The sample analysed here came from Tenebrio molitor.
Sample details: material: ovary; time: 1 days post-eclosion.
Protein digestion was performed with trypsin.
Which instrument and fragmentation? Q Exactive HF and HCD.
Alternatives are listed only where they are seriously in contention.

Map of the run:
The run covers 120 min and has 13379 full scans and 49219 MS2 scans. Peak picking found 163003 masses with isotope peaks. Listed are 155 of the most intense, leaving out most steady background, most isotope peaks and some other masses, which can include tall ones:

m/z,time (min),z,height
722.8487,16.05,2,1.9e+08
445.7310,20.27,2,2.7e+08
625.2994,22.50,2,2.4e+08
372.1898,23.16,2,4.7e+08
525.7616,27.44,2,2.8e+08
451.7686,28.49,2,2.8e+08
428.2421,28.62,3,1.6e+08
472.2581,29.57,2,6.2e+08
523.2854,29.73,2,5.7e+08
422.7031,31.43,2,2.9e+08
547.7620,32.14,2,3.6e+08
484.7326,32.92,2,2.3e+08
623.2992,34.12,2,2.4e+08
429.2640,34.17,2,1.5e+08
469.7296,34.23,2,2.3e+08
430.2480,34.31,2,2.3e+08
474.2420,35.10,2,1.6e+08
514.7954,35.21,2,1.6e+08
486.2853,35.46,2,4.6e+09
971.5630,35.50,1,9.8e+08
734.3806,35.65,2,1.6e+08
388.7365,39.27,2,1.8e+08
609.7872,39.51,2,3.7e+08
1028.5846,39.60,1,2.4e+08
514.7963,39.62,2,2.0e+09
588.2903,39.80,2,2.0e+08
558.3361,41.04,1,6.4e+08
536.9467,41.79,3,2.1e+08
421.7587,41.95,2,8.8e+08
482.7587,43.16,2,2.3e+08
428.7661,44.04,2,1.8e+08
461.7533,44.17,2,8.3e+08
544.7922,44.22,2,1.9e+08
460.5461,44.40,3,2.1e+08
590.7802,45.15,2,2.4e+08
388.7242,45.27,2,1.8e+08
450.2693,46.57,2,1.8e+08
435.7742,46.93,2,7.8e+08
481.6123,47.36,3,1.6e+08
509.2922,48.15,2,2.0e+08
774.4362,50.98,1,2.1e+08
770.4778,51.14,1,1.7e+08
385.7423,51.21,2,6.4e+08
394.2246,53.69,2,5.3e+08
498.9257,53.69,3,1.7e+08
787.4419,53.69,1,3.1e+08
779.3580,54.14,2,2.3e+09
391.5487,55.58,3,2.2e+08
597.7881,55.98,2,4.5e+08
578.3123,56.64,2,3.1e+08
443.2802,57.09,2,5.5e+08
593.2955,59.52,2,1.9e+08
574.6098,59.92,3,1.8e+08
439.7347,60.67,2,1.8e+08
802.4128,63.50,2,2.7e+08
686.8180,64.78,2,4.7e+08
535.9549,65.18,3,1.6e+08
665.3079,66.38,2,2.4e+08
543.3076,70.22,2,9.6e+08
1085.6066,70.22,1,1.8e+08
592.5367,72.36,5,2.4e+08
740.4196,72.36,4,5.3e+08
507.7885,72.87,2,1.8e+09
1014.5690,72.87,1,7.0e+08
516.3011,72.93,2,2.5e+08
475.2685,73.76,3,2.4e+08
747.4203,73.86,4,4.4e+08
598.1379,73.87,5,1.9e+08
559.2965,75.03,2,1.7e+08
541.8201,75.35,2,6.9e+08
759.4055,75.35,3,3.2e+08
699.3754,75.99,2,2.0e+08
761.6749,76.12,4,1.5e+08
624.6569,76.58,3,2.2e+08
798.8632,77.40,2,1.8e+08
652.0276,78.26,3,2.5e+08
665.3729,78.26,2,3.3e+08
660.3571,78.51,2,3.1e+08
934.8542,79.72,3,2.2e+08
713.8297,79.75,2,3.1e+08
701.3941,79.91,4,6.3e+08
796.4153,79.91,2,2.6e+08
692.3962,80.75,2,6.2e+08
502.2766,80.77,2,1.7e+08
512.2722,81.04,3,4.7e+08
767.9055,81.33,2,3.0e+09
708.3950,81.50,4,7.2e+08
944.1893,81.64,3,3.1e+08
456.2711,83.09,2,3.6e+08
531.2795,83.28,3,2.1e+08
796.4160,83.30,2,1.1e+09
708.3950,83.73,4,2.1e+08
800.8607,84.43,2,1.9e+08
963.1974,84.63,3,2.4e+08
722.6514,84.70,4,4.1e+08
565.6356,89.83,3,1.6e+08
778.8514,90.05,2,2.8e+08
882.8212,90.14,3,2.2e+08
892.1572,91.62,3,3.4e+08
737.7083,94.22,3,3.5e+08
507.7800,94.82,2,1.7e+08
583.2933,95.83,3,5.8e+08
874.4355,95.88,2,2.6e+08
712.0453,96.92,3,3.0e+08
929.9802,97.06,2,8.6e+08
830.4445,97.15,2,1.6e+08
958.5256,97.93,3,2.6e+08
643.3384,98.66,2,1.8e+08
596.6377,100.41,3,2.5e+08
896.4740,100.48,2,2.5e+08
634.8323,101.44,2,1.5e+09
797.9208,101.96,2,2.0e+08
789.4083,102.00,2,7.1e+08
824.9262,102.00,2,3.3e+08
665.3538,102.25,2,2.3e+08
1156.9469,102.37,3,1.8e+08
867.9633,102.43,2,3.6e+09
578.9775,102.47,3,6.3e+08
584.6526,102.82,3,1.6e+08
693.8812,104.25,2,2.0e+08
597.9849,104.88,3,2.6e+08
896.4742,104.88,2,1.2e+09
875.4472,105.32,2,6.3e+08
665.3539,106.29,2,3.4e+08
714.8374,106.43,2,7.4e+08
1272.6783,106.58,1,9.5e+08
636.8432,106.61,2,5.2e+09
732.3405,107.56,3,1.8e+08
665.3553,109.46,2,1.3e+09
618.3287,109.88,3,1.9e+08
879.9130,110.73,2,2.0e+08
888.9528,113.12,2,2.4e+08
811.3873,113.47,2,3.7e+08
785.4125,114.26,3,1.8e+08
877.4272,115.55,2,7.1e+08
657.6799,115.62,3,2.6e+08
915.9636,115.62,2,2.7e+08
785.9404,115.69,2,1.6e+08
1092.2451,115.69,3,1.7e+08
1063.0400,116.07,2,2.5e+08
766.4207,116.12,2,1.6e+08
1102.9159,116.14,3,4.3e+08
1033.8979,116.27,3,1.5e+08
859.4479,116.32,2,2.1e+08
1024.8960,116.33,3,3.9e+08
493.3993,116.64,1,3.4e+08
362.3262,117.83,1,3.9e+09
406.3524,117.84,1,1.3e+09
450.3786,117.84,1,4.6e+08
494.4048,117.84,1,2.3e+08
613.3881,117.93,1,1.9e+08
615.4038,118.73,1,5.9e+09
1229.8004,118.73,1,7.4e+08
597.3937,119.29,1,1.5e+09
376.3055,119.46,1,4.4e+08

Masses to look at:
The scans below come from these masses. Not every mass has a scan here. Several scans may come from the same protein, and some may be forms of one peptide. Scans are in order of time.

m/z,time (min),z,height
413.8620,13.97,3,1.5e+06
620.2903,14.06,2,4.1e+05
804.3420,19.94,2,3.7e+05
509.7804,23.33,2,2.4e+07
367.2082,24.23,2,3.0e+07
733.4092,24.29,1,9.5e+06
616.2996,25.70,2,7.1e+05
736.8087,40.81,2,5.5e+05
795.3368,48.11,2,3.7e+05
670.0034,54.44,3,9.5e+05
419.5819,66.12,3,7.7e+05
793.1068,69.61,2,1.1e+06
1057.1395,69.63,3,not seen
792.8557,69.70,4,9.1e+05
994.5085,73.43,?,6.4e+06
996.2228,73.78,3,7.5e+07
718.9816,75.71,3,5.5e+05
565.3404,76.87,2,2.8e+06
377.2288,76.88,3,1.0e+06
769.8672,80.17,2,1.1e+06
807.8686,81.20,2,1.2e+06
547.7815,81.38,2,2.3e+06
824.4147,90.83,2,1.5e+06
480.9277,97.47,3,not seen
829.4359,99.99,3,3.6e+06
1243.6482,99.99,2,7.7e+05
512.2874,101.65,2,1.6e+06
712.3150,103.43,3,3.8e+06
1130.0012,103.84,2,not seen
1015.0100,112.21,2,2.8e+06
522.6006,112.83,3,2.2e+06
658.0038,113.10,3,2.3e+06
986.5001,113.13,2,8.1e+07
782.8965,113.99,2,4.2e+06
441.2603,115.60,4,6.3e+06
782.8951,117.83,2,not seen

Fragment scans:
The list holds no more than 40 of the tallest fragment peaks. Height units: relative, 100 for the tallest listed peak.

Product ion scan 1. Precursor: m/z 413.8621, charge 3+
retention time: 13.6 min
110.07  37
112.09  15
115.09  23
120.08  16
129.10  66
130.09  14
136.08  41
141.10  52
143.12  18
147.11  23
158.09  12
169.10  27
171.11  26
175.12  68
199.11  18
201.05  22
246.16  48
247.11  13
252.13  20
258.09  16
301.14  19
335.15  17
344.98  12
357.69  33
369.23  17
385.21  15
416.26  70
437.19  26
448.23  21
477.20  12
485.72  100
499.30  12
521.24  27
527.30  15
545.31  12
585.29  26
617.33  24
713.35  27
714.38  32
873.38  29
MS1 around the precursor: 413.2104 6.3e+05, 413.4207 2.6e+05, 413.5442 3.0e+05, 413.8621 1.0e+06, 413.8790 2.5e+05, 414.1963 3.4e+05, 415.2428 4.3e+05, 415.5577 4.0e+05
Ions assigned: 175.12 (y1 +R), 335.15 (y2 +C[Carbamidomethyl]), 448.23 (y3 +I), 585.29 (y4 +H), 713.35 (y5 +Q), 873.38 (y6 +C[Carbamidomethyl]), 437.19 (y6 2+), 485.72 (y7 2+ +P), 521.24 (y8 2+ +A), 199.11 (b2 +TP), 158.09 (y1-NH3), 477.20 (y7-NH3 2+), 252.13 (b3-H2O), 171.11 (a2), 141.10 (int. PA-CO), 169.10 (int. PA), 258.09 (int. PC[Carbamidomethyl]), 110.07 (H immonium), 112.09 (R-NH3 immonium)
Best match: TPAPC[Carbamidomethyl]QHIC[Carbamidomethyl]R, 0.99

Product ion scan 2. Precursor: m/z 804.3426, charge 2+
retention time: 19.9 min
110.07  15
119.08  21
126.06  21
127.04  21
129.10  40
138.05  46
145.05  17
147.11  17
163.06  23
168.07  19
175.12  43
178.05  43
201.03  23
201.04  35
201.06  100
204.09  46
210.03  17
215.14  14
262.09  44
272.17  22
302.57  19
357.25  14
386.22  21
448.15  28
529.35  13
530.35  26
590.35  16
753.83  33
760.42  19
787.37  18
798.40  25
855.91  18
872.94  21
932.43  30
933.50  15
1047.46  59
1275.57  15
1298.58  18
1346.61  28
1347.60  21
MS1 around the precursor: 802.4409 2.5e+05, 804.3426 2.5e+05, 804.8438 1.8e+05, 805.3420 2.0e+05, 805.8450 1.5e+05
Ions assigned: 175.12 (y1 +R), 272.17 (y2 +P), 386.22 (y3 +N), 932.43 (y7), 1047.46 (y8 +D), 1275.57 (y10 +DI), 1346.61 (y11 +A), 753.83 (y12 2+ +C[Carbamidomethyl]), 262.09 (b2 +TC[Carbamidomethyl]), 448.15 (b4 +AD)
Best match: TC[Carbamidomethyl]ADIDEC[Carbamidomethyl]KENPR, 0.99

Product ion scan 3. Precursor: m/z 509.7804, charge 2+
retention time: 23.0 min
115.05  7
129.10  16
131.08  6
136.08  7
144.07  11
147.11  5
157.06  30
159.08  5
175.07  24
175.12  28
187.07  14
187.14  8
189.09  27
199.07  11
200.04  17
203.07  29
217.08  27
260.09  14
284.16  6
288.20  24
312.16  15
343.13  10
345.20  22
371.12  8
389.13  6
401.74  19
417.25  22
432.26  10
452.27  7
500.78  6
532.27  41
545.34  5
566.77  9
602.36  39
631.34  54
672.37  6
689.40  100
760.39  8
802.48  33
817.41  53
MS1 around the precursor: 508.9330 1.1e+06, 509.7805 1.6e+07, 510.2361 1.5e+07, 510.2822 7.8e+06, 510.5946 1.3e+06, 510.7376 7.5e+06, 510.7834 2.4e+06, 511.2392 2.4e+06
Ions assigned: 175.12 (y1 +R), 432.26 (y3 +KE), 545.34 (y4 +L), 602.36 (y5 +G), 689.40 (y6 +S), 345.20 (y6 2+), 802.48 (y7 +L), 401.74 (y7 2+), 452.27 (y8 2+ +T), 217.08 (b2 +DT), 672.37 (y6-NH3), 199.07 (b2-H2O), 312.16 (b3-H2O), 189.09 (a2), 500.78 (parent-H2O 2+)
Best match: DTLSGLKER, 0.99
Further peaks fit a co-eluting peptide: SDGEVDEIR (2+), giving 203.07 (b2), 260.09 (b3), 288.20 (y2), 389.13 (b4), 417.25 (y3), 532.27 (y4), 631.34 (y5), 760.39 (y6), 817.41 (y7)

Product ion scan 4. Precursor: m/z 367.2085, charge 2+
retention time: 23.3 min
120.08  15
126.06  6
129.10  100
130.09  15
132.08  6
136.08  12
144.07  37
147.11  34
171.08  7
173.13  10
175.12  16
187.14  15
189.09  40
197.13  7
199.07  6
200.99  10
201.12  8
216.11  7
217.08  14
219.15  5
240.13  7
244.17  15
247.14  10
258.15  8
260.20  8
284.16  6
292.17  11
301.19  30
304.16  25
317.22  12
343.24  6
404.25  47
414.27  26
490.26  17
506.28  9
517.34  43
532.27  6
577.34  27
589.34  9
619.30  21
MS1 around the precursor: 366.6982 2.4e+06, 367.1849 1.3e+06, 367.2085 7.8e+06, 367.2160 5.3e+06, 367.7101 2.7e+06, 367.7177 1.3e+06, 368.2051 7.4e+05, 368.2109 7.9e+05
Against scan 3, the neutral mass is about 285.14 Da lighter. The peaks in common include scan 3's b2. Moved by the same mass: that scan's y3 to 147.11 (y1 here), y4 to 260.20 (y2 here), y5 to 317.22 (y3 here), y6 to 404.25 (y4 here), y7 to 517.34 (y5 here).
Ions assigned: 147.11 (y1 +K), 260.20 (y2 +L), 317.22 (y3 +G), 404.25 (y4 +S), 517.34 (y5 +L), 217.08 (b2 +DT), 129.10 (y1-H2O), 130.09 (y1-NH3), 199.07 (b2-H2O), 189.09 (a2), 240.13 (int. LSG-H2O), 258.15 (int. LSG)
Best match: DTLSGLK, 0.90

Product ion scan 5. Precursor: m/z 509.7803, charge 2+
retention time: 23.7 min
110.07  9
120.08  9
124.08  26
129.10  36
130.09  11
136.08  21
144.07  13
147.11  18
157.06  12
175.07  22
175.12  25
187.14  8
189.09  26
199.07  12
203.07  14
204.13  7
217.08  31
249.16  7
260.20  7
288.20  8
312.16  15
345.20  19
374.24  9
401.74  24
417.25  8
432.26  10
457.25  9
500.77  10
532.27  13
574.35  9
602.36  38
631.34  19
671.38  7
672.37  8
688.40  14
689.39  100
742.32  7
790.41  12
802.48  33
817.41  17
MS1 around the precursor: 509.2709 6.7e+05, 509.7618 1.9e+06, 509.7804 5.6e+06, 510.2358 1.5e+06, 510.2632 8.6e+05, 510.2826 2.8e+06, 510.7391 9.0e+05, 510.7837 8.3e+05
Same precursor as scan 3. Recurring here: that scan's b2, y1, y3, y5, y6, y6 2+, y7 and y7 2+.
Ions assigned: 175.12 (y1 +R), 432.26 (y3 +KE), 602.36 (y5 +GL), 689.39 (y6 +S), 345.20 (y6 2+), 802.48 (y7 +L), 401.74 (y7 2+), 217.08 (b2 +DT), 671.38 (y6-H2O), 672.37 (y6-NH3), 199.07 (b2-H2O), 312.16 (b3-H2O), 189.09 (a2), 500.77 (parent-H2O 2+)
Best match: DTLSGLKER, 0.99

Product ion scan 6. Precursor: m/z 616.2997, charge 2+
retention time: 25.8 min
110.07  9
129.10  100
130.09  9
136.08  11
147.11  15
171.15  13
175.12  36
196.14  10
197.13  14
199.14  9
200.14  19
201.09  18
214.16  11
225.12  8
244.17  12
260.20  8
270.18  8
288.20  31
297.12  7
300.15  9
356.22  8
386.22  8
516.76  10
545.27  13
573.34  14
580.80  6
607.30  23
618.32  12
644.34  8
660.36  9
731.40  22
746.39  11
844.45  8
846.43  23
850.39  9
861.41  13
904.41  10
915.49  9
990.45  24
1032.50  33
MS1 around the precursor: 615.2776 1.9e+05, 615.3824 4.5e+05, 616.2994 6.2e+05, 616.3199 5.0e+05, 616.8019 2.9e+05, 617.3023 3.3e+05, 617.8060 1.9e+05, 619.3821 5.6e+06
Ions assigned: 175.12 (y1 +R), 288.20 (y2 +L), 618.32 (y5 +NSE), 746.39 (y6 +Q), 861.41 (y7 +D), 990.45 (y8 +E), 225.12 (b2-NH3), 214.16 (a2), 607.30 (parent-H2O 2+)
Best match: QLEDQNSELR, 0.99

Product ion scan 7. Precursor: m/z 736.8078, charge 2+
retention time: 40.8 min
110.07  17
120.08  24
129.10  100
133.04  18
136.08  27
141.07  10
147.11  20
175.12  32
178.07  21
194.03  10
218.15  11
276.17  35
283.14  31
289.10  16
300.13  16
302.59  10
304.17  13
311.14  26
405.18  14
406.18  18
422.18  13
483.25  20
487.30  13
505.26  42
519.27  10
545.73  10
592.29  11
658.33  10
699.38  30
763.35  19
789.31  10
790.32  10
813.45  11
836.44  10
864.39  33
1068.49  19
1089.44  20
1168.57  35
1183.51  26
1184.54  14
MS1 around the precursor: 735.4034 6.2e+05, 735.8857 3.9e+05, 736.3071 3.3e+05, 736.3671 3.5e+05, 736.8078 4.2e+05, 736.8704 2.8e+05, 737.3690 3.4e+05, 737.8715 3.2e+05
Ions assigned: 175.12 (y1 +R), 422.18 (y3 +SC[Carbamidomethyl]), 592.29 (y5 +GI), 763.35 (y7 +GN), 864.39 (y8 +T), 1068.49 (y10 +GF), 1183.51 (y11 +D), 289.10 (b2 +C[Carbamidomethyl]Q), 133.04 (a1), 120.08 (F immonium)
Best match: C[Carbamidomethyl]QDGFTGNGISC[Carbamidomethyl]R as its M+1 isotope, 0.99

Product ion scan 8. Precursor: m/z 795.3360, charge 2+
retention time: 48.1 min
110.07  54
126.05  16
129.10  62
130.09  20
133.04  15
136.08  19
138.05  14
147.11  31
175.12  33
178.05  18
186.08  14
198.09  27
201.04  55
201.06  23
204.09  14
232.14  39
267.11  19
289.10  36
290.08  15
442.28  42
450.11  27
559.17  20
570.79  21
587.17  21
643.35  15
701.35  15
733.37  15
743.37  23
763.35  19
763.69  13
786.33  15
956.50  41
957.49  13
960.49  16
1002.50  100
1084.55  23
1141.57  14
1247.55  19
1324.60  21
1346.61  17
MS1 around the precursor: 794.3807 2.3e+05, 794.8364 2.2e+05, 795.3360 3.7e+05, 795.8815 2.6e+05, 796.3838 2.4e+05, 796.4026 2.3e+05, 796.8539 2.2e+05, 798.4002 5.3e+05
Ions assigned: 175.12 (y1 +R), 232.14 (y2 +G), 701.35 (y7), 1002.50 (y10 +PGF), 290.08 (b2 +C[Carbamidomethyl]E), 450.11 (b3 +C[Carbamidomethyl]), 587.17 (b4 +H), 133.04 (a1), 559.17 (a4), 786.33 (parent-NH3 2+), 110.07 (H immonium)
Best match: C[Carbamidomethyl]EC[Carbamidomethyl]HPGFSLGPDGR as its M+1 isotope, 0.90

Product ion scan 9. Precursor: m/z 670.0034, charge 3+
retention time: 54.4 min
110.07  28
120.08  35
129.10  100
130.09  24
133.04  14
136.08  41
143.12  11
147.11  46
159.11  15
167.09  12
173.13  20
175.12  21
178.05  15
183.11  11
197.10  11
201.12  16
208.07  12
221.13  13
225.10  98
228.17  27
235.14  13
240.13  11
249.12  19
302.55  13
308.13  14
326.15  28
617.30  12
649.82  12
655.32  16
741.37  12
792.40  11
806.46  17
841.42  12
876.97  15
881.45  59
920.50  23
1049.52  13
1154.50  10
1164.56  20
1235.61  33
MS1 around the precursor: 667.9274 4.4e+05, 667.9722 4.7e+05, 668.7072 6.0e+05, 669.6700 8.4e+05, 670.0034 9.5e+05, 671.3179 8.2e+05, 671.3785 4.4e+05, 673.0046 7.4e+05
Ions assigned: nothing assigned
Best match: unknown

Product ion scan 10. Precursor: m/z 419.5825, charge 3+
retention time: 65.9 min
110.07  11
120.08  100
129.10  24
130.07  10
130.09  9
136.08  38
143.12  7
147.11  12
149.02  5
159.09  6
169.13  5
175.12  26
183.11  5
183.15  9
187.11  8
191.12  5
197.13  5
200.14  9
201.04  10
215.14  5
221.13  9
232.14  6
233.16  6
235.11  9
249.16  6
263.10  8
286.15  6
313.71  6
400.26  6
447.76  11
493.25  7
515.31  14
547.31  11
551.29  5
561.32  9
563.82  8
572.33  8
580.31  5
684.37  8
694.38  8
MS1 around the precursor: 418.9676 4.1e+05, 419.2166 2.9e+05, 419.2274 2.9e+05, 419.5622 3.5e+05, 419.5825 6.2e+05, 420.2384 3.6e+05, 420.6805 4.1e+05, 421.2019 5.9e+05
Ions assigned: 175.12 (y1 +R), 400.26 (y6 2+), 515.31 (y8 2+ +TE), 572.33 (y9 2+ +N), 563.82 (y9-NH3 2+), 200.14 (a2)
Best match: LNTEILELRR, 0.90

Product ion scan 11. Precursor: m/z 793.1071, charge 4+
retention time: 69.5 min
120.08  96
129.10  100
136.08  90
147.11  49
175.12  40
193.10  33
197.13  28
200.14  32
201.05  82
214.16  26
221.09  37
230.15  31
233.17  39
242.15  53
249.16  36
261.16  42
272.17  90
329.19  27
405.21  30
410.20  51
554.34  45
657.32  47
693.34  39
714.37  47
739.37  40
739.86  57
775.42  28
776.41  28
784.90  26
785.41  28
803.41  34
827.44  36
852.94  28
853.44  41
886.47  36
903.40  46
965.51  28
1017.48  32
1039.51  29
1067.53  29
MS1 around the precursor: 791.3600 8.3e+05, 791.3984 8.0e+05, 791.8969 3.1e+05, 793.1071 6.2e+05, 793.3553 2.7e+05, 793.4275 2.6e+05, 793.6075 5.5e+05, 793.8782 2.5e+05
Ions assigned: 175.12 (y1 +R), 329.19 (y3 +PG), 554.34 (y5 +PK), 714.37 (y6 +C[Carbamidomethyl]), 221.09 (b2 +GY), 193.10 (a2), 136.08 (Y immonium)
Best match: GYIQVGDDC[Carbamidomethyl]QDINEC[Carbamidomethyl]KEDTTIC[Carbamidomethyl]PKPGR as its M+1 isotope, 0.45; or GYIQVGDDC[Carbamidomethyl]QDIN[Deamidated]EC[Carbamidomethyl]KEDTTIC[Carbamidomethyl]PKPGR, 0.15; or none of these, 0.40

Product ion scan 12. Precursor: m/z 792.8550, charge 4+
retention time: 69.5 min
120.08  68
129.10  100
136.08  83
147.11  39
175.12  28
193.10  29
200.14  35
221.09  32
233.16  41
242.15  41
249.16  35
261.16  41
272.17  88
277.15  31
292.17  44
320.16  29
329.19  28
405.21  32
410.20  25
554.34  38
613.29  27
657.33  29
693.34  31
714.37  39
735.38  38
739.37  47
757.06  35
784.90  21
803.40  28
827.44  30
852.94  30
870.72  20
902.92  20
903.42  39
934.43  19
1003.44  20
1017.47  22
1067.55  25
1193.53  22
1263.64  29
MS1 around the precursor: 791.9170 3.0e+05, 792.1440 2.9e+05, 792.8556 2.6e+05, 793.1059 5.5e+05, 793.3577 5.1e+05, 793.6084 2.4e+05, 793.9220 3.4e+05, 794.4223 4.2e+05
Ions assigned: 175.12 (y1 +R), 329.19 (y3 +PG), 554.34 (y5 +PK), 714.37 (y6 +C[Carbamidomethyl]), 902.92 (y15 2+), 221.09 (b2 +GY), 193.10 (a2), 405.21 (int. YIQ), 136.08 (Y immonium), 903.42 (y15 2+ M+1)
Best match: GYIQVGDDC[Carbamidomethyl]QDINEC[Carbamidomethyl]KEDTTIC[Carbamidomethyl]PKPGR, 0.90

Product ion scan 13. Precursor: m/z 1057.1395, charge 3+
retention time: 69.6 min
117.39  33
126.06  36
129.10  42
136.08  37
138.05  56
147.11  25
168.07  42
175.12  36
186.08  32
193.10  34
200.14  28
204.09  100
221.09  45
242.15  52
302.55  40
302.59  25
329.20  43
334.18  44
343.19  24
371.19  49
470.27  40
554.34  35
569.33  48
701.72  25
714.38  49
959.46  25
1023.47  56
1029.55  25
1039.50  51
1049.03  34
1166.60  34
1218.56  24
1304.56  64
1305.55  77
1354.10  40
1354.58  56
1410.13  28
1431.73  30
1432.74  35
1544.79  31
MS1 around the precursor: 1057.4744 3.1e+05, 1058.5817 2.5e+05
Ions assigned: 175.12 (y1 +R), 329.20 (y3 +PG), 554.34 (y5 +PK), 714.38 (y6 +C[Carbamidomethyl]), 1029.55 (y9 +TTI), 959.46 (y16 2+), 1304.56 (y22 2+), 1354.10 (y23 2+ +V), 221.09 (b2 +GY), 334.18 (b3 +I), 193.10 (a2), 136.08 (Y immonium)
Best match: GYIQVGDDC[Carbamidomethyl]QDINEC[Carbamidomethyl]KEDTTIC[Carbamidomethyl]PKPGR as its M+1 isotope, 0.90

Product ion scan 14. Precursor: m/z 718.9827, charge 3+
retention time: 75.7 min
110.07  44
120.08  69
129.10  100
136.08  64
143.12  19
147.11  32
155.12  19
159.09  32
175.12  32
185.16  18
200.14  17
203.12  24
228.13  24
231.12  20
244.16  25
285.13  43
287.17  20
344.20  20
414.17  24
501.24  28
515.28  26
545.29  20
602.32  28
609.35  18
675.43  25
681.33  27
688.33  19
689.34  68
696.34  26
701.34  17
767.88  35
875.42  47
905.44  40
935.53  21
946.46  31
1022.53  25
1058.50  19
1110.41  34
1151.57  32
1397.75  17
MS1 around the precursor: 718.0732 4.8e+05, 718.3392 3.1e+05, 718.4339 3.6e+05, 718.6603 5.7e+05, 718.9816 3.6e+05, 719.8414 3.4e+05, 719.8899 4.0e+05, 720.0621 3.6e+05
Ions assigned: 175.12 (y1 +R), 545.29 (y4 +PC[Carbamidomethyl]I), 689.34 (y6 +GS), 875.42 (y7 +W), 946.46 (y8 +A), 1110.41 (b9), 228.13 (int. GVA), 159.09 (W immonium)
Best match: RSEC[Carbamidomethyl]C[Carbamidomethyl]C[Carbamidomethyl]SIGVAWGSPC[Carbamidomethyl]IR, 0.90

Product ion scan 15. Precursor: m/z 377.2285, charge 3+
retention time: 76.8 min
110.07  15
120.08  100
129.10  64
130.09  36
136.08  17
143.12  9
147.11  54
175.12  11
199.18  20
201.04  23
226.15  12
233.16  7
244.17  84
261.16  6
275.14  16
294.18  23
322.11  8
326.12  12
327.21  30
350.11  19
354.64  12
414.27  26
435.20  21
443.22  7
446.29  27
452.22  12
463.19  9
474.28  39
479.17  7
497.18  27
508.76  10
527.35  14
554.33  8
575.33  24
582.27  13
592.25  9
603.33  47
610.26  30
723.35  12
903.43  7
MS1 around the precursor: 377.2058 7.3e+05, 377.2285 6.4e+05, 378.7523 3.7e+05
Ions assigned: 147.11 (y1 +K), 244.17 (y2 +P), 414.27 (y4 +GI), 527.35 (y5 +L), 327.21 (b3 +RLG), 474.28 (b4 +F), 603.33 (b5 +E), 129.10 (y1-H2O), 130.09 (y1-NH3), 226.15 (y2-H2O), 446.29 (a4), 575.33 (a5), 120.08 (F immonium)
Best match: RLGFELGIPK, 0.99

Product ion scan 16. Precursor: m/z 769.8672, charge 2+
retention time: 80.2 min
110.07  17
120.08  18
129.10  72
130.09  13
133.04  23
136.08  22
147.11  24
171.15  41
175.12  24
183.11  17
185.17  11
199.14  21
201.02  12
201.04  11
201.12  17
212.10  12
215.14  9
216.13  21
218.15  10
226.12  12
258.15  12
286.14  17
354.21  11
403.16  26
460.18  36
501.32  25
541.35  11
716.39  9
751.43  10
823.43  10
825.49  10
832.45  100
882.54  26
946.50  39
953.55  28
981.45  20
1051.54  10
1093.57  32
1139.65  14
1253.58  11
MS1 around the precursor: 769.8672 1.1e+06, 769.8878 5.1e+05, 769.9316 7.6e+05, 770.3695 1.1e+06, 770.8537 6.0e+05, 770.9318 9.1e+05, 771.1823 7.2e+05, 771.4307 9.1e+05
Ions assigned: 175.12 (y1 +R), 832.45 (y8), 946.50 (y9 +N), 1093.57 (y10 +F), 1253.58 (y11 +C[Carbamidomethyl]), 286.14 (b3 +DGL), 258.15 (a3), 120.08 (F immonium), 133.04 (C(cam) immonium)
Best match: DGLC[Carbamidomethyl]FNPSTTAVTR, 0.90

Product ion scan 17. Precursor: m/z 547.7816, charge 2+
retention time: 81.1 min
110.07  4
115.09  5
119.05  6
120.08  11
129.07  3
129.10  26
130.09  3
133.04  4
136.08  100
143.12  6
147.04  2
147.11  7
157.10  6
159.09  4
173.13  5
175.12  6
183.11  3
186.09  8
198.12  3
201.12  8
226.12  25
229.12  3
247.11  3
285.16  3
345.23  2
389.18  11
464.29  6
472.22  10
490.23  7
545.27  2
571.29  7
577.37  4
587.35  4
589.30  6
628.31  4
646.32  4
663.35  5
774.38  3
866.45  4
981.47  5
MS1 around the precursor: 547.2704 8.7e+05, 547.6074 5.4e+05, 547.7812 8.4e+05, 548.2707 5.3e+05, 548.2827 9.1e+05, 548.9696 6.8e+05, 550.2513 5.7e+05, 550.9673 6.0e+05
Ions assigned: 147.11 (y1 +K), 464.29 (y4 +GFL), 577.37 (y5 +I), 866.45 (y7 +C[Carbamidomethyl]E), 981.47 (y8 +D), 229.12 (b2 +LD), 129.10 (y1-H2O), 130.09 (y1-NH3), 201.12 (a2), 120.08 (F immonium), 133.04 (C(cam) immonium)
Best match: LDC[Carbamidomethyl]EIGFLK, 0.90

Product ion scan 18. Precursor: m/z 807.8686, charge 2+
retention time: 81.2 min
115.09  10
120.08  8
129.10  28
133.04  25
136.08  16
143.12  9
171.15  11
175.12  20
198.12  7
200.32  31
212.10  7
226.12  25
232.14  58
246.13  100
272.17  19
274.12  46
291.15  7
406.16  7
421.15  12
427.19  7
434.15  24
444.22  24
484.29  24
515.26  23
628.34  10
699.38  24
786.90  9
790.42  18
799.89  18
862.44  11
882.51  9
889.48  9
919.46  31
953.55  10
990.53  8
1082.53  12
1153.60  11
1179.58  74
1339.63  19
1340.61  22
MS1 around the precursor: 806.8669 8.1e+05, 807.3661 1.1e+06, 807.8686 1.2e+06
Ions assigned: 175.12 (y1 +R), 232.14 (y2 +G), 444.22 (y4 +PD), 515.26 (y5 +A), 628.34 (y6 +L), 699.38 (y7 +A), 862.44 (y8 +Y), 919.46 (y9 +G), 1082.53 (y10 +Y), 1179.58 (y11 +P), 274.12 (b2 +C[Carbamidomethyl]I), 434.15 (b3 +C[Carbamidomethyl]), 427.19 (y4-NH3), 133.04 (a1), 246.13 (a2), 406.16 (a3), 421.15 (int. C[Carbamidomethyl]PY), 136.08 (Y immonium)
Best match: C[Carbamidomethyl]IC[Carbamidomethyl]PYGYALAPDGR as its M+2 isotope, 0.99

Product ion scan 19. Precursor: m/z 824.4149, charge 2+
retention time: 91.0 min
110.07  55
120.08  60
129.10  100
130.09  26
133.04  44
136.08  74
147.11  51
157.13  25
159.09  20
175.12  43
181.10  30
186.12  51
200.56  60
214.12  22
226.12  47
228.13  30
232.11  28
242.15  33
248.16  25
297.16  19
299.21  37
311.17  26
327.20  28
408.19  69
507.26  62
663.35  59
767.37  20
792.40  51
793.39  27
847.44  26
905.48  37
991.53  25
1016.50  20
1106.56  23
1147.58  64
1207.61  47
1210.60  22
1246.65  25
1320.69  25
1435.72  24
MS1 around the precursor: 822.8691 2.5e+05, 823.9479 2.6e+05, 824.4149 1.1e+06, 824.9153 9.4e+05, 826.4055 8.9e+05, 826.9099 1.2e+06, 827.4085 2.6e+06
Ions assigned: 147.11 (y1 +K), 248.16 (y2 +T), 408.19 (y3 +C[Carbamidomethyl]), 507.26 (y4 +V), 663.35 (y6 +GV), 792.40 (y7 +E), 905.48 (y8 +L), 1147.58 (y10 +NQ), 1246.65 (y11 +V), 242.15 (b3 +GAL), 129.10 (y1-H2O), 130.09 (y1-NH3), 1016.50 (y9-NH3), 133.04 (C(cam) immonium)
Best match: GALC[Carbamidomethyl]VNQLEGVVC[Carbamidomethyl]TK, 0.99

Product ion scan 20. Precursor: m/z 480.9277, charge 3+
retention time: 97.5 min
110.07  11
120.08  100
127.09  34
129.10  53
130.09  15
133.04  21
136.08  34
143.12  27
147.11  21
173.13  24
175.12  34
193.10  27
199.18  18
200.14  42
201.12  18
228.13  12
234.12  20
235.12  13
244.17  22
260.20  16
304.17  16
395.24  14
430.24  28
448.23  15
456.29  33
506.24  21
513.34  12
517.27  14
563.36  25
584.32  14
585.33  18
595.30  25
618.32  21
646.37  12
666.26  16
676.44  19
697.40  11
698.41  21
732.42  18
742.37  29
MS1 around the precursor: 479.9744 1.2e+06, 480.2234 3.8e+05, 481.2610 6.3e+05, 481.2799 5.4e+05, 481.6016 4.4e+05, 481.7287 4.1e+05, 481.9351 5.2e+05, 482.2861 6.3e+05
Ions assigned: 147.11 (y1 +K), 260.20 (y2 +L), 563.36 (y5 +GVF), 676.44 (y6 +I), 235.12 (b2 +HP), 506.24 (b5 +DGV), 666.26 (b6 +C[Carbamidomethyl]), 129.10 (y1-H2O), 130.09 (y1-NH3), 304.17 (int. GVF), 110.07 (H immonium), 120.08 (F immonium), 133.04 (C(cam) immonium)
Best match: HPDGVC[Carbamidomethyl]VIGVFLK, 0.99

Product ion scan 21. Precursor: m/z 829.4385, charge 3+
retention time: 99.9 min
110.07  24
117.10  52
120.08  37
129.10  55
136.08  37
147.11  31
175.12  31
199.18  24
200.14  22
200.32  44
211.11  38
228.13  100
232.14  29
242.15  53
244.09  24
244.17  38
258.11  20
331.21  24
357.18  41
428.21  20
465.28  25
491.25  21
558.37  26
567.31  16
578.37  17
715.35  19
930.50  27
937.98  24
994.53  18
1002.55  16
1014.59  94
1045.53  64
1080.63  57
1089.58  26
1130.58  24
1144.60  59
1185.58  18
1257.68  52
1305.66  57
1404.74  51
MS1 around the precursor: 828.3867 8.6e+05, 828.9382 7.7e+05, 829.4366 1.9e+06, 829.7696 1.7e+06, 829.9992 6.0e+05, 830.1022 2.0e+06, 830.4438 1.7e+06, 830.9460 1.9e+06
Ions assigned: 175.12 (y1 +R), 232.14 (y2 +G), 331.21 (y3 +V), 558.37 (y5 +KV), 930.50 (y8 +EQD), 1045.53 (y9 +D), 1144.60 (y10 +V), 1257.68 (y11 +L), 1404.74 (y12 +F), 937.98 (y16 2+), 994.53 (y17 2+ +L), 228.13 (b2 +VQ), 357.18 (b3 +E), 428.21 (b4 +A), 211.11 (b2-NH3), 200.14 (a2), 244.09 (int. NE), 258.11 (int. QE), 120.08 (F immonium)
Best match: VQEAALNENLFLVDEQDKVVGR, 0.99

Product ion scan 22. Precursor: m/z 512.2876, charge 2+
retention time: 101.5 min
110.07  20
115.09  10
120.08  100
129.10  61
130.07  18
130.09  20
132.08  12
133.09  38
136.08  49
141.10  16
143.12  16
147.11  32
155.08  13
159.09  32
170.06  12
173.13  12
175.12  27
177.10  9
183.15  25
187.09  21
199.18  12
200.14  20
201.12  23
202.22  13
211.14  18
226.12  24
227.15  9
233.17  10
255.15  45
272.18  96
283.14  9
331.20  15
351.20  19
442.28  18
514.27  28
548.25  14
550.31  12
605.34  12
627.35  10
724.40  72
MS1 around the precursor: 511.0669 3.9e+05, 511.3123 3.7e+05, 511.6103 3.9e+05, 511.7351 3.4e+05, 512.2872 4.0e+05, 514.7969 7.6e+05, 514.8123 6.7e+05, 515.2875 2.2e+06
Ions assigned: 147.11 (y1 +K), 351.20 (y3 +GF), 514.27 (y4 +Y), 627.35 (y5 +L), 724.40 (y6 +P), 129.10 (y1-H2O), 130.09 (y1-NH3), 272.18 (a2), 183.15 (int. IP-CO), 211.14 (int. IP), 120.08 (F immonium), 136.08 (Y immonium), 159.09 (W immonium)
Best match: WIPLYGFK, 0.99

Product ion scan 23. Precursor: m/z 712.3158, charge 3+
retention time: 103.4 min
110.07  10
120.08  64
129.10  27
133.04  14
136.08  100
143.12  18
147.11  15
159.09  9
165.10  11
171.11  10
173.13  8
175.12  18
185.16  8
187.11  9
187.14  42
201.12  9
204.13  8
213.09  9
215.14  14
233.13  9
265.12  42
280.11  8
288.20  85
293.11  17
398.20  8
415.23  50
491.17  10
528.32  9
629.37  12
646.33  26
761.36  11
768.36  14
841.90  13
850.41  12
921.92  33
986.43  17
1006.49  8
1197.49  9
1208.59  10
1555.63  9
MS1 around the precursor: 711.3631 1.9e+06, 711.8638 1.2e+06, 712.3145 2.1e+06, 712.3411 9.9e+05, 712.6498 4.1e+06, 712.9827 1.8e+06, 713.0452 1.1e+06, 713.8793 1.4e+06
Ions assigned: 175.12 (y1 +R), 288.20 (y2 +I), 646.33 (y5 +GWD), 761.36 (y6 +D), 768.36 (y12 2+), 841.90 (y13 2+ +F), 921.92 (y14 2+ +C[Carbamidomethyl]), 986.43 (y15 2+ +E), 293.11 (b2 +YE), 265.12 (a2), 120.08 (F immonium), 133.04 (C(cam) immonium), 136.08 (Y immonium), 159.09 (W immonium)
Best match: YEC[Carbamidomethyl]FFNREDIDGWDIR, 0.99

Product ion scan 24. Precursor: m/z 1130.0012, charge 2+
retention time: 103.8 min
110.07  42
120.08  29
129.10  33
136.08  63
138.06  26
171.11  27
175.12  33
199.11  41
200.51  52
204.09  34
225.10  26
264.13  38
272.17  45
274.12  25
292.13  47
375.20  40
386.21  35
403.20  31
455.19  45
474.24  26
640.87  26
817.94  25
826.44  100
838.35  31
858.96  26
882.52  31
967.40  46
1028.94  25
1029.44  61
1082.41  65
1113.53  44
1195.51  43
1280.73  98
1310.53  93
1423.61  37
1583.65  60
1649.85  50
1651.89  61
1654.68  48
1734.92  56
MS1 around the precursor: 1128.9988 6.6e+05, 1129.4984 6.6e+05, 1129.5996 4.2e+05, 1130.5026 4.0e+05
Ions assigned: 175.12 (y1 +R), 272.17 (y2 +P), 386.21 (y3 +N), 838.35 (y6 +C[Carbamidomethyl]YE), 967.40 (y7 +E), 1082.41 (y8 +D), 1195.51 (y9 +I), 1310.53 (y10 +D), 1423.61 (y11 +I), 1583.65 (y12 +C[Carbamidomethyl]), 1654.68 (y13 +A), 1028.94 (y17 2+), 403.20 (int. PTGF), 474.24 (int. PTGFA), 120.08 (F immonium), 136.08 (Y immonium), 1029.44 (y17 2+ M+1)
Best match: LSPTGFAC[Carbamidomethyl]IDIDEC[Carbamidomethyl]YENPR as its M+2 isotope, 0.99

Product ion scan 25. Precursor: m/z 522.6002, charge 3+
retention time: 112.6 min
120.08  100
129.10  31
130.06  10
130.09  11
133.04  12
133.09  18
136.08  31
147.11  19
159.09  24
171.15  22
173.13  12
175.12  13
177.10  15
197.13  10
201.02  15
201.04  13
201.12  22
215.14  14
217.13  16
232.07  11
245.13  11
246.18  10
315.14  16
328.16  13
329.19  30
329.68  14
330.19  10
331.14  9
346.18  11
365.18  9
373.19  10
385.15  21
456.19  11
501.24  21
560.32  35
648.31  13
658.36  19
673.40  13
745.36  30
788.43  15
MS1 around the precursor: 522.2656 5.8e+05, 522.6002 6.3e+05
Ions assigned: 147.11 (y1 +K), 246.18 (y2 +V), 560.32 (y4 +WQ), 673.40 (y5 +L), 788.43 (y6 +D), 129.10 (y1-H2O), 130.09 (y1-NH3), 385.15 (b3-H2O), 456.19 (b4-H2O), 215.14 (a2), 331.14 (int. C[Carbamidomethyl]AV), 120.08 (F immonium), 133.04 (C(cam) immonium), 159.09 (W immonium)
Best match: EIC[Carbamidomethyl]AVGFDLWQVK as its M+1 isotope, 0.90

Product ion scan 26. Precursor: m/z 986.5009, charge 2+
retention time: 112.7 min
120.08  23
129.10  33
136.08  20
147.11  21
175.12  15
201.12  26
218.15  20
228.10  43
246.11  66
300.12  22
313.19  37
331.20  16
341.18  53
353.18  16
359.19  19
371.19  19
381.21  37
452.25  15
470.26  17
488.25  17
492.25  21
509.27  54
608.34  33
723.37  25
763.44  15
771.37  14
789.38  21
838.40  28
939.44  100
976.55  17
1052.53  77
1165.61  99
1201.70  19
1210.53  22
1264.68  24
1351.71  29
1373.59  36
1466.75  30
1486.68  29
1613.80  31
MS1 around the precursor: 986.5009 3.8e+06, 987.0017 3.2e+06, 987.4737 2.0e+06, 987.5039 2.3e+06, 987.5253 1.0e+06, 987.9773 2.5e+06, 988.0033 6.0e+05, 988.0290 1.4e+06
Ions assigned: 147.11 (y1 +K), 218.15 (y2 +A), 381.21 (y3 +Y), 509.27 (y4 +Q), 608.34 (y5 +V), 723.37 (y6 +D), 838.40 (y7 +D), 939.44 (y8 +T), 1052.53 (y9 +I), 1165.61 (y10 +L), 1264.68 (y11 +V), 1351.71 (y12 +S), 1466.75 (y13 +D), 1613.80 (y14 +F), 246.11 (b3 +SGT), 359.19 (b4 +I), 129.10 (y1-H2O), 201.12 (y2-NH3), 492.25 (y4-NH3), 228.10 (b3-H2O), 341.18 (b4-H2O), 488.25 (b5-H2O), 789.38 (b8-H2O), 331.20 (a4), 120.08 (F immonium), 136.08 (Y immonium)
Best match: SGTIFDSVLITDDVQYAK, 0.99

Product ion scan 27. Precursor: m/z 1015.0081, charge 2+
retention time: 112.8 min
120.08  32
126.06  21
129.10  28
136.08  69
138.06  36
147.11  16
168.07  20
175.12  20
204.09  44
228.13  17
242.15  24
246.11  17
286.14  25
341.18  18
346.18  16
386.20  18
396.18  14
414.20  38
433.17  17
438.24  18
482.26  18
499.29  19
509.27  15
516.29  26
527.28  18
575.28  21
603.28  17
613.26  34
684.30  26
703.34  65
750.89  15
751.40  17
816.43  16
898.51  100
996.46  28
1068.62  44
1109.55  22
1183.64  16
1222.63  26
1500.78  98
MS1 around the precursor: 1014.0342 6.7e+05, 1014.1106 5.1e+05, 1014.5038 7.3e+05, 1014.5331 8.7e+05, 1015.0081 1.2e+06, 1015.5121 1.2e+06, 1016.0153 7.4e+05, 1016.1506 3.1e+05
Ions assigned: 147.11 (y1 +K), 509.27 (y4 +QYA), 996.46 (y8), 1109.55 (y9 +I), 1222.63 (y10 +L), 246.11 (b3 +SGT), 129.10 (y1-H2O), 341.18 (b4-H2O), 603.28 (b6-H2O), 120.08 (F immonium), 136.08 (Y immonium)
Best match: SGTIFDSVLITDD[Carbamidomethyl]VQYAK, 0.20; or SGTIFDSVLITD[Carbamidomethyl]DVQYAK, 0.20; or none of these, 0.60

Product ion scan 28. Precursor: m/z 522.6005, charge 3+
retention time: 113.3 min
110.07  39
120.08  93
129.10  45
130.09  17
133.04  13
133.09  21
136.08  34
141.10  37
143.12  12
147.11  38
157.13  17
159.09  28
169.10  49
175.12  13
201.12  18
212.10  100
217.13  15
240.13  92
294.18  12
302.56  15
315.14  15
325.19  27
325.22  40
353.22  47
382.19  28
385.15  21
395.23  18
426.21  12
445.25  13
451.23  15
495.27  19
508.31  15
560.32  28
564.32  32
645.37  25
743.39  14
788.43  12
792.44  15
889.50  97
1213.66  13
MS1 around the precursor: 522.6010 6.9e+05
Ions assigned: 147.11 (y1 +K), 560.32 (y4 +WQV), 788.43 (y6 +DL), 129.10 (y1-H2O), 130.09 (y1-NH3), 385.15 (b3-H2O), 120.08 (F immonium), 133.04 (C(cam) immonium), 159.09 (W immonium)
Best match: EIC[Carbamidomethyl]AVGFDLWQVK as its M+1 isotope, 0.85; or none of these, 0.15

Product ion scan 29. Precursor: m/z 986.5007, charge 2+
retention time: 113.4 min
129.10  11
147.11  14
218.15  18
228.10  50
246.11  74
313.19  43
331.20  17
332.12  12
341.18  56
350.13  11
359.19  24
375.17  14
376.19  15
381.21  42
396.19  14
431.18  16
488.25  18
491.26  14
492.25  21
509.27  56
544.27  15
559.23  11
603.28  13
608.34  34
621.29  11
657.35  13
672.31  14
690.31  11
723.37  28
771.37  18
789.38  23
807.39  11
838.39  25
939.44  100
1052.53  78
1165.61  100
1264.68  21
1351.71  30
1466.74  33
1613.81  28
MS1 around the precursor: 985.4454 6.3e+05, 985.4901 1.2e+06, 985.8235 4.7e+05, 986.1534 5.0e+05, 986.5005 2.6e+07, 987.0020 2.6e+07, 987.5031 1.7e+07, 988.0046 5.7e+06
The same precursor as scan 26. Recurring here: scan 26's y7, y8, y9, y10, y11, y12, y13 and y14.
Ions assigned: 147.11 (y1 +K), 218.15 (y2 +A), 381.21 (y3 +Y), 509.27 (y4 +Q), 608.34 (y5 +V), 723.37 (y6 +D), 838.39 (y7 +D), 939.44 (y8 +T), 1052.53 (y9 +I), 1165.61 (y10 +L), 1264.68 (y11 +V), 1351.71 (y12 +S), 1466.74 (y13 +D), 1613.81 (y14 +F), 246.11 (b3 +SGT), 359.19 (b4 +I), 621.29 (b6 +FD), 807.39 (b8 +SV), 129.10 (y1-H2O), 491.26 (y4-H2O), 492.25 (y4-NH3), 228.10 (b3-H2O), 341.18 (b4-H2O), 488.25 (b5-H2O), 603.28 (b6-H2O), 690.31 (b7-H2O), 789.38 (b8-H2O), 331.20 (a4), 350.13 (int. FDS), 376.19 (int. IFD)
Best match: SGTIFDSVLITDDVQYAK, 0.99

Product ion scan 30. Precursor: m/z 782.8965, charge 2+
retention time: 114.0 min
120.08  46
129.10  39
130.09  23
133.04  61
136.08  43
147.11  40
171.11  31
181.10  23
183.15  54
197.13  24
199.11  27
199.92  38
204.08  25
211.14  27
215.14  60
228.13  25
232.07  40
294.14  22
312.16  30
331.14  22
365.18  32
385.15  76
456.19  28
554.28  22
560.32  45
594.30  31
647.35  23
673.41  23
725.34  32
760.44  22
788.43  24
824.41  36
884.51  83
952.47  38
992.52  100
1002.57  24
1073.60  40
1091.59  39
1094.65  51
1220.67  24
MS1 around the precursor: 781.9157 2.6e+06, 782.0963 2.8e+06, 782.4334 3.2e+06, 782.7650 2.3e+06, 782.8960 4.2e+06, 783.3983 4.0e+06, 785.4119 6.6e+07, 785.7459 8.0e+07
Ions assigned: 147.11 (y1 +K), 560.32 (y4 +WQV), 673.41 (y5 +L), 788.43 (y6 +D), 992.52 (y8 +GF), 1091.59 (y9 +V), 129.10 (y1-H2O), 130.09 (y1-NH3), 385.15 (b3-H2O), 456.19 (b4-H2O), 215.14 (a2), 228.13 (int. AVG), 331.14 (int. C[Carbamidomethyl]AV), 120.08 (F immonium), 133.04 (C(cam) immonium)
Best match: EIC[Carbamidomethyl]AVGFDLWQVK, 0.99
Further peaks fit a co-eluting peptide: GSPTFAEILSHYLK (2+), giving 647.35 (y5), 760.44 (y6), 1002.57 (y8), 1073.60 (y9), 1220.67 (y10)

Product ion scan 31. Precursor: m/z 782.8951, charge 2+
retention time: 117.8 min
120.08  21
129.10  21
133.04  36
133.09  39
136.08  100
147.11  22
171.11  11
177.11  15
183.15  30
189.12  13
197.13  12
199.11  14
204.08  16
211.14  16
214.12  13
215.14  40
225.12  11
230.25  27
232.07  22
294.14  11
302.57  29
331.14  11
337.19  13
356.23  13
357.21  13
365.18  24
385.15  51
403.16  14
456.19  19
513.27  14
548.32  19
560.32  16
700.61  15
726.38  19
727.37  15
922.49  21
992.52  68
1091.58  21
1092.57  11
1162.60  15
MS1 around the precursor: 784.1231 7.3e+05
Same precursor as scan 30, but 4 min later. The peaks in common include that scan's y1, y4, y8 and y9.
Ions assigned: 147.11 (y1 +K), 560.32 (y4 +WQV), 992.52 (y8), 1091.58 (y9 +V), 403.16 (b3 +EIC[Carbamidomethyl]), 129.10 (y1-H2O), 356.23 (y3-H2O), 357.21 (y3-NH3), 225.12 (b2-H2O), 385.15 (b3-H2O), 456.19 (b4-H2O), 215.14 (a2), 331.14 (int. C[Carbamidomethyl]AV), 120.08 (F immonium), 133.04 (C(cam) immonium)
Best match: EIC[Carbamidomethyl]AVGFDLWQVK, 0.90

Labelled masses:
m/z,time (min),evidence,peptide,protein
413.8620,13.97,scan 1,TPAPC[Carbamidomethyl]QHIC[Carbamidomethyl]R,Fibrillin-2 (A0A8J6LHX6)
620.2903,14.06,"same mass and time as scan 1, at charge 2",TPAPC[Carbamidomethyl]QHIC[Carbamidomethyl]R,Fibrillin-2 (A0A8J6LHX6)
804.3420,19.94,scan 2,TC[Carbamidomethyl]ADIDEC[Carbamidomethyl]KENPR,Fibrillin-2 (A0A8J6LHX6)
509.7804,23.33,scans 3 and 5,DTLSGLKER,Vesicle-fusing ATPase (A0A8J6HBT9)
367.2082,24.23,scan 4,DTLSGLK,Vesicle-fusing ATPase (A0A8J6HBT9)
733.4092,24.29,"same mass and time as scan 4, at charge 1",DTLSGLK,Vesicle-fusing ATPase (A0A8J6HBT9)
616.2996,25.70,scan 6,QLEDQNSELR,FYVE-type domain-containing protein (A0A8J6HFZ8)
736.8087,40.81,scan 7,C[Carbamidomethyl]QDGFTGNGISC[Carbamidomethyl]R as its M+1 isotope,Fibrillin-2 (A0A8J6LHX6)
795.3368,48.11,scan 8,C[Carbamidomethyl]EC[Carbamidomethyl]HPGFSLGPDGR as its M+1 isotope,Fibrillin-2 (A0A8J6LHX6)
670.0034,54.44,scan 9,unknown,-
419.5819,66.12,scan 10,LNTEILELRR,FYVE-type domain-containing protein (A0A8J6HFZ8)
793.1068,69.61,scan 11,GYIQVGDDC[Carbamidomethyl]QDINEC[Carbamidomethyl]KEDTTIC[Carbamidomethyl]PKPGR as its M+1 isotope (only a guess),"Fibrillin-2 (A0A8J6LHX6), if the peptide is right"
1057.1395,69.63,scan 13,GYIQVGDDC[Carbamidomethyl]QDINEC[Carbamidomethyl]KEDTTIC[Carbamidomethyl]PKPGR as its M+1 isotope,Fibrillin-2 (A0A8J6LHX6)
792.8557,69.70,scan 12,GYIQVGDDC[Carbamidomethyl]QDINEC[Carbamidomethyl]KEDTTIC[Carbamidomethyl]PKPGR,Fibrillin-2 (A0A8J6LHX6)
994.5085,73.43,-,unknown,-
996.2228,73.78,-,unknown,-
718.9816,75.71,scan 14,RSEC[Carbamidomethyl]C[Carbamidomethyl]C[Carbamidomethyl]SIGVAWGSPC[Carbamidomethyl]IR,Fibrillin-2 (A0A8J6LHX6)
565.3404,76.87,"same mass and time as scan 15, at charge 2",RLGFELGIPK,isopentenyl-diphosphate Delta-isomerase (A0A8J6HK40)
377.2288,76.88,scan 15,RLGFELGIPK,isopentenyl-diphosphate Delta-isomerase (A0A8J6HK40)
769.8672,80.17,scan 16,DGLC[Carbamidomethyl]FNPSTTAVTR,Fibrillin-2 (A0A8J6LHX6)
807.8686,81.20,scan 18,C[Carbamidomethyl]IC[Carbamidomethyl]PYGYALAPDGR as its M+2 isotope,Fibrillin-2 (A0A8J6LHX6)
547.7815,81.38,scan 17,LDC[Carbamidomethyl]EIGFLK,Fibrillin-2 (A0A8J6LHX6)
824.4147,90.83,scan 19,GALC[Carbamidomethyl]VNQLEGVVC[Carbamidomethyl]TK,Fibrillin-2 (A0A8J6LHX6)
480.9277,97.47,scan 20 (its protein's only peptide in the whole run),HPDGVC[Carbamidomethyl]VIGVFLK,Carbonic anhydrase (A0A8J6LFU8) (rests on one peptide)
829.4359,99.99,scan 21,VQEAALNENLFLVDEQDKVVGR,isopentenyl-diphosphate Delta-isomerase (A0A8J6HK40)
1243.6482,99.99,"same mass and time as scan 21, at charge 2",VQEAALNENLFLVDEQDKVVGR,isopentenyl-diphosphate Delta-isomerase (A0A8J6HK40)
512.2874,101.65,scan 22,WIPLYGFK,FYVE-type domain-containing protein (A0A8J6HFZ8)
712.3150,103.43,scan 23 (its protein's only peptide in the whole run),YEC[Carbamidomethyl]FFNREDIDGWDIR,"Cytochrome c oxidase subunit 5A, mitochondrial (A0A8J6H5P7) (rests on one peptide)"
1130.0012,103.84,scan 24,LSPTGFAC[Carbamidomethyl]IDIDEC[Carbamidomethyl]YENPR as its M+2 isotope,Fibrillin-2 (A0A8J6LHX6)
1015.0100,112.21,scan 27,SGTIFDSVLITDD[Carbamidomethyl]VQYAK (only a guess),"Vesicle-fusing ATPase (A0A8J6HBT9), if the peptide is right"
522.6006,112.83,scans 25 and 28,EIC[Carbamidomethyl]AVGFDLWQVK as its M+1 isotope,Vesicle-fusing ATPase (A0A8J6HBT9)
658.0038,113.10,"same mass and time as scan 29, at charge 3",SGTIFDSVLITDDVQYAK,Vesicle-fusing ATPase (A0A8J6HBT9)
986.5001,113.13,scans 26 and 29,SGTIFDSVLITDDVQYAK,Vesicle-fusing ATPase (A0A8J6HBT9)
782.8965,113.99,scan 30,EIC[Carbamidomethyl]AVGFDLWQVK,Vesicle-fusing ATPase (A0A8J6HBT9)
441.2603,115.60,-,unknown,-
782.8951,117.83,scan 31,EIC[Carbamidomethyl]AVGFDLWQVK,Vesicle-fusing ATPase (A0A8J6HBT9)

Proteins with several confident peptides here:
- Scans 1, 2, 7, 8, 12, 13, 14, 16, 17, 18, 19 and 24: 11 peptides of Fibrillin-2 (GEV33_003318, A0A8J6LHX6). These scans cover residues 100-114, 136-144, 467-485, 582-595, 611-624, 823-840, 1176-1188, 1292-1304, 2169-2182, 2386-2395 and 2449-2475 of its 2491 residues. Scan 11 may belong here too.
- Scans 3, 4, 5, 25, 26, 28, 29, 30 and 31: 4 peptides of Vesicle-fusing ATPase (GEV33_010984, A0A8J6HBT9). These scans cover residues 310-349 of its 942 residues. Scan 27 may belong here too.
- Scans 6, 10 and 22: 3 peptides of FYVE-type domain-containing protein (GEV33_009311, A0A8J6HFZ8). These scans cover residues 60-69, 513-522 and 1743-1750 of its 2167 residues.
- Scans 15 and 21: 2 peptides of isopentenyl-diphosphate Delta-isomerase (GEV33_006984, A0A8J6HK40). These scans cover residues 39-60 and 139-148 of its 643 residues.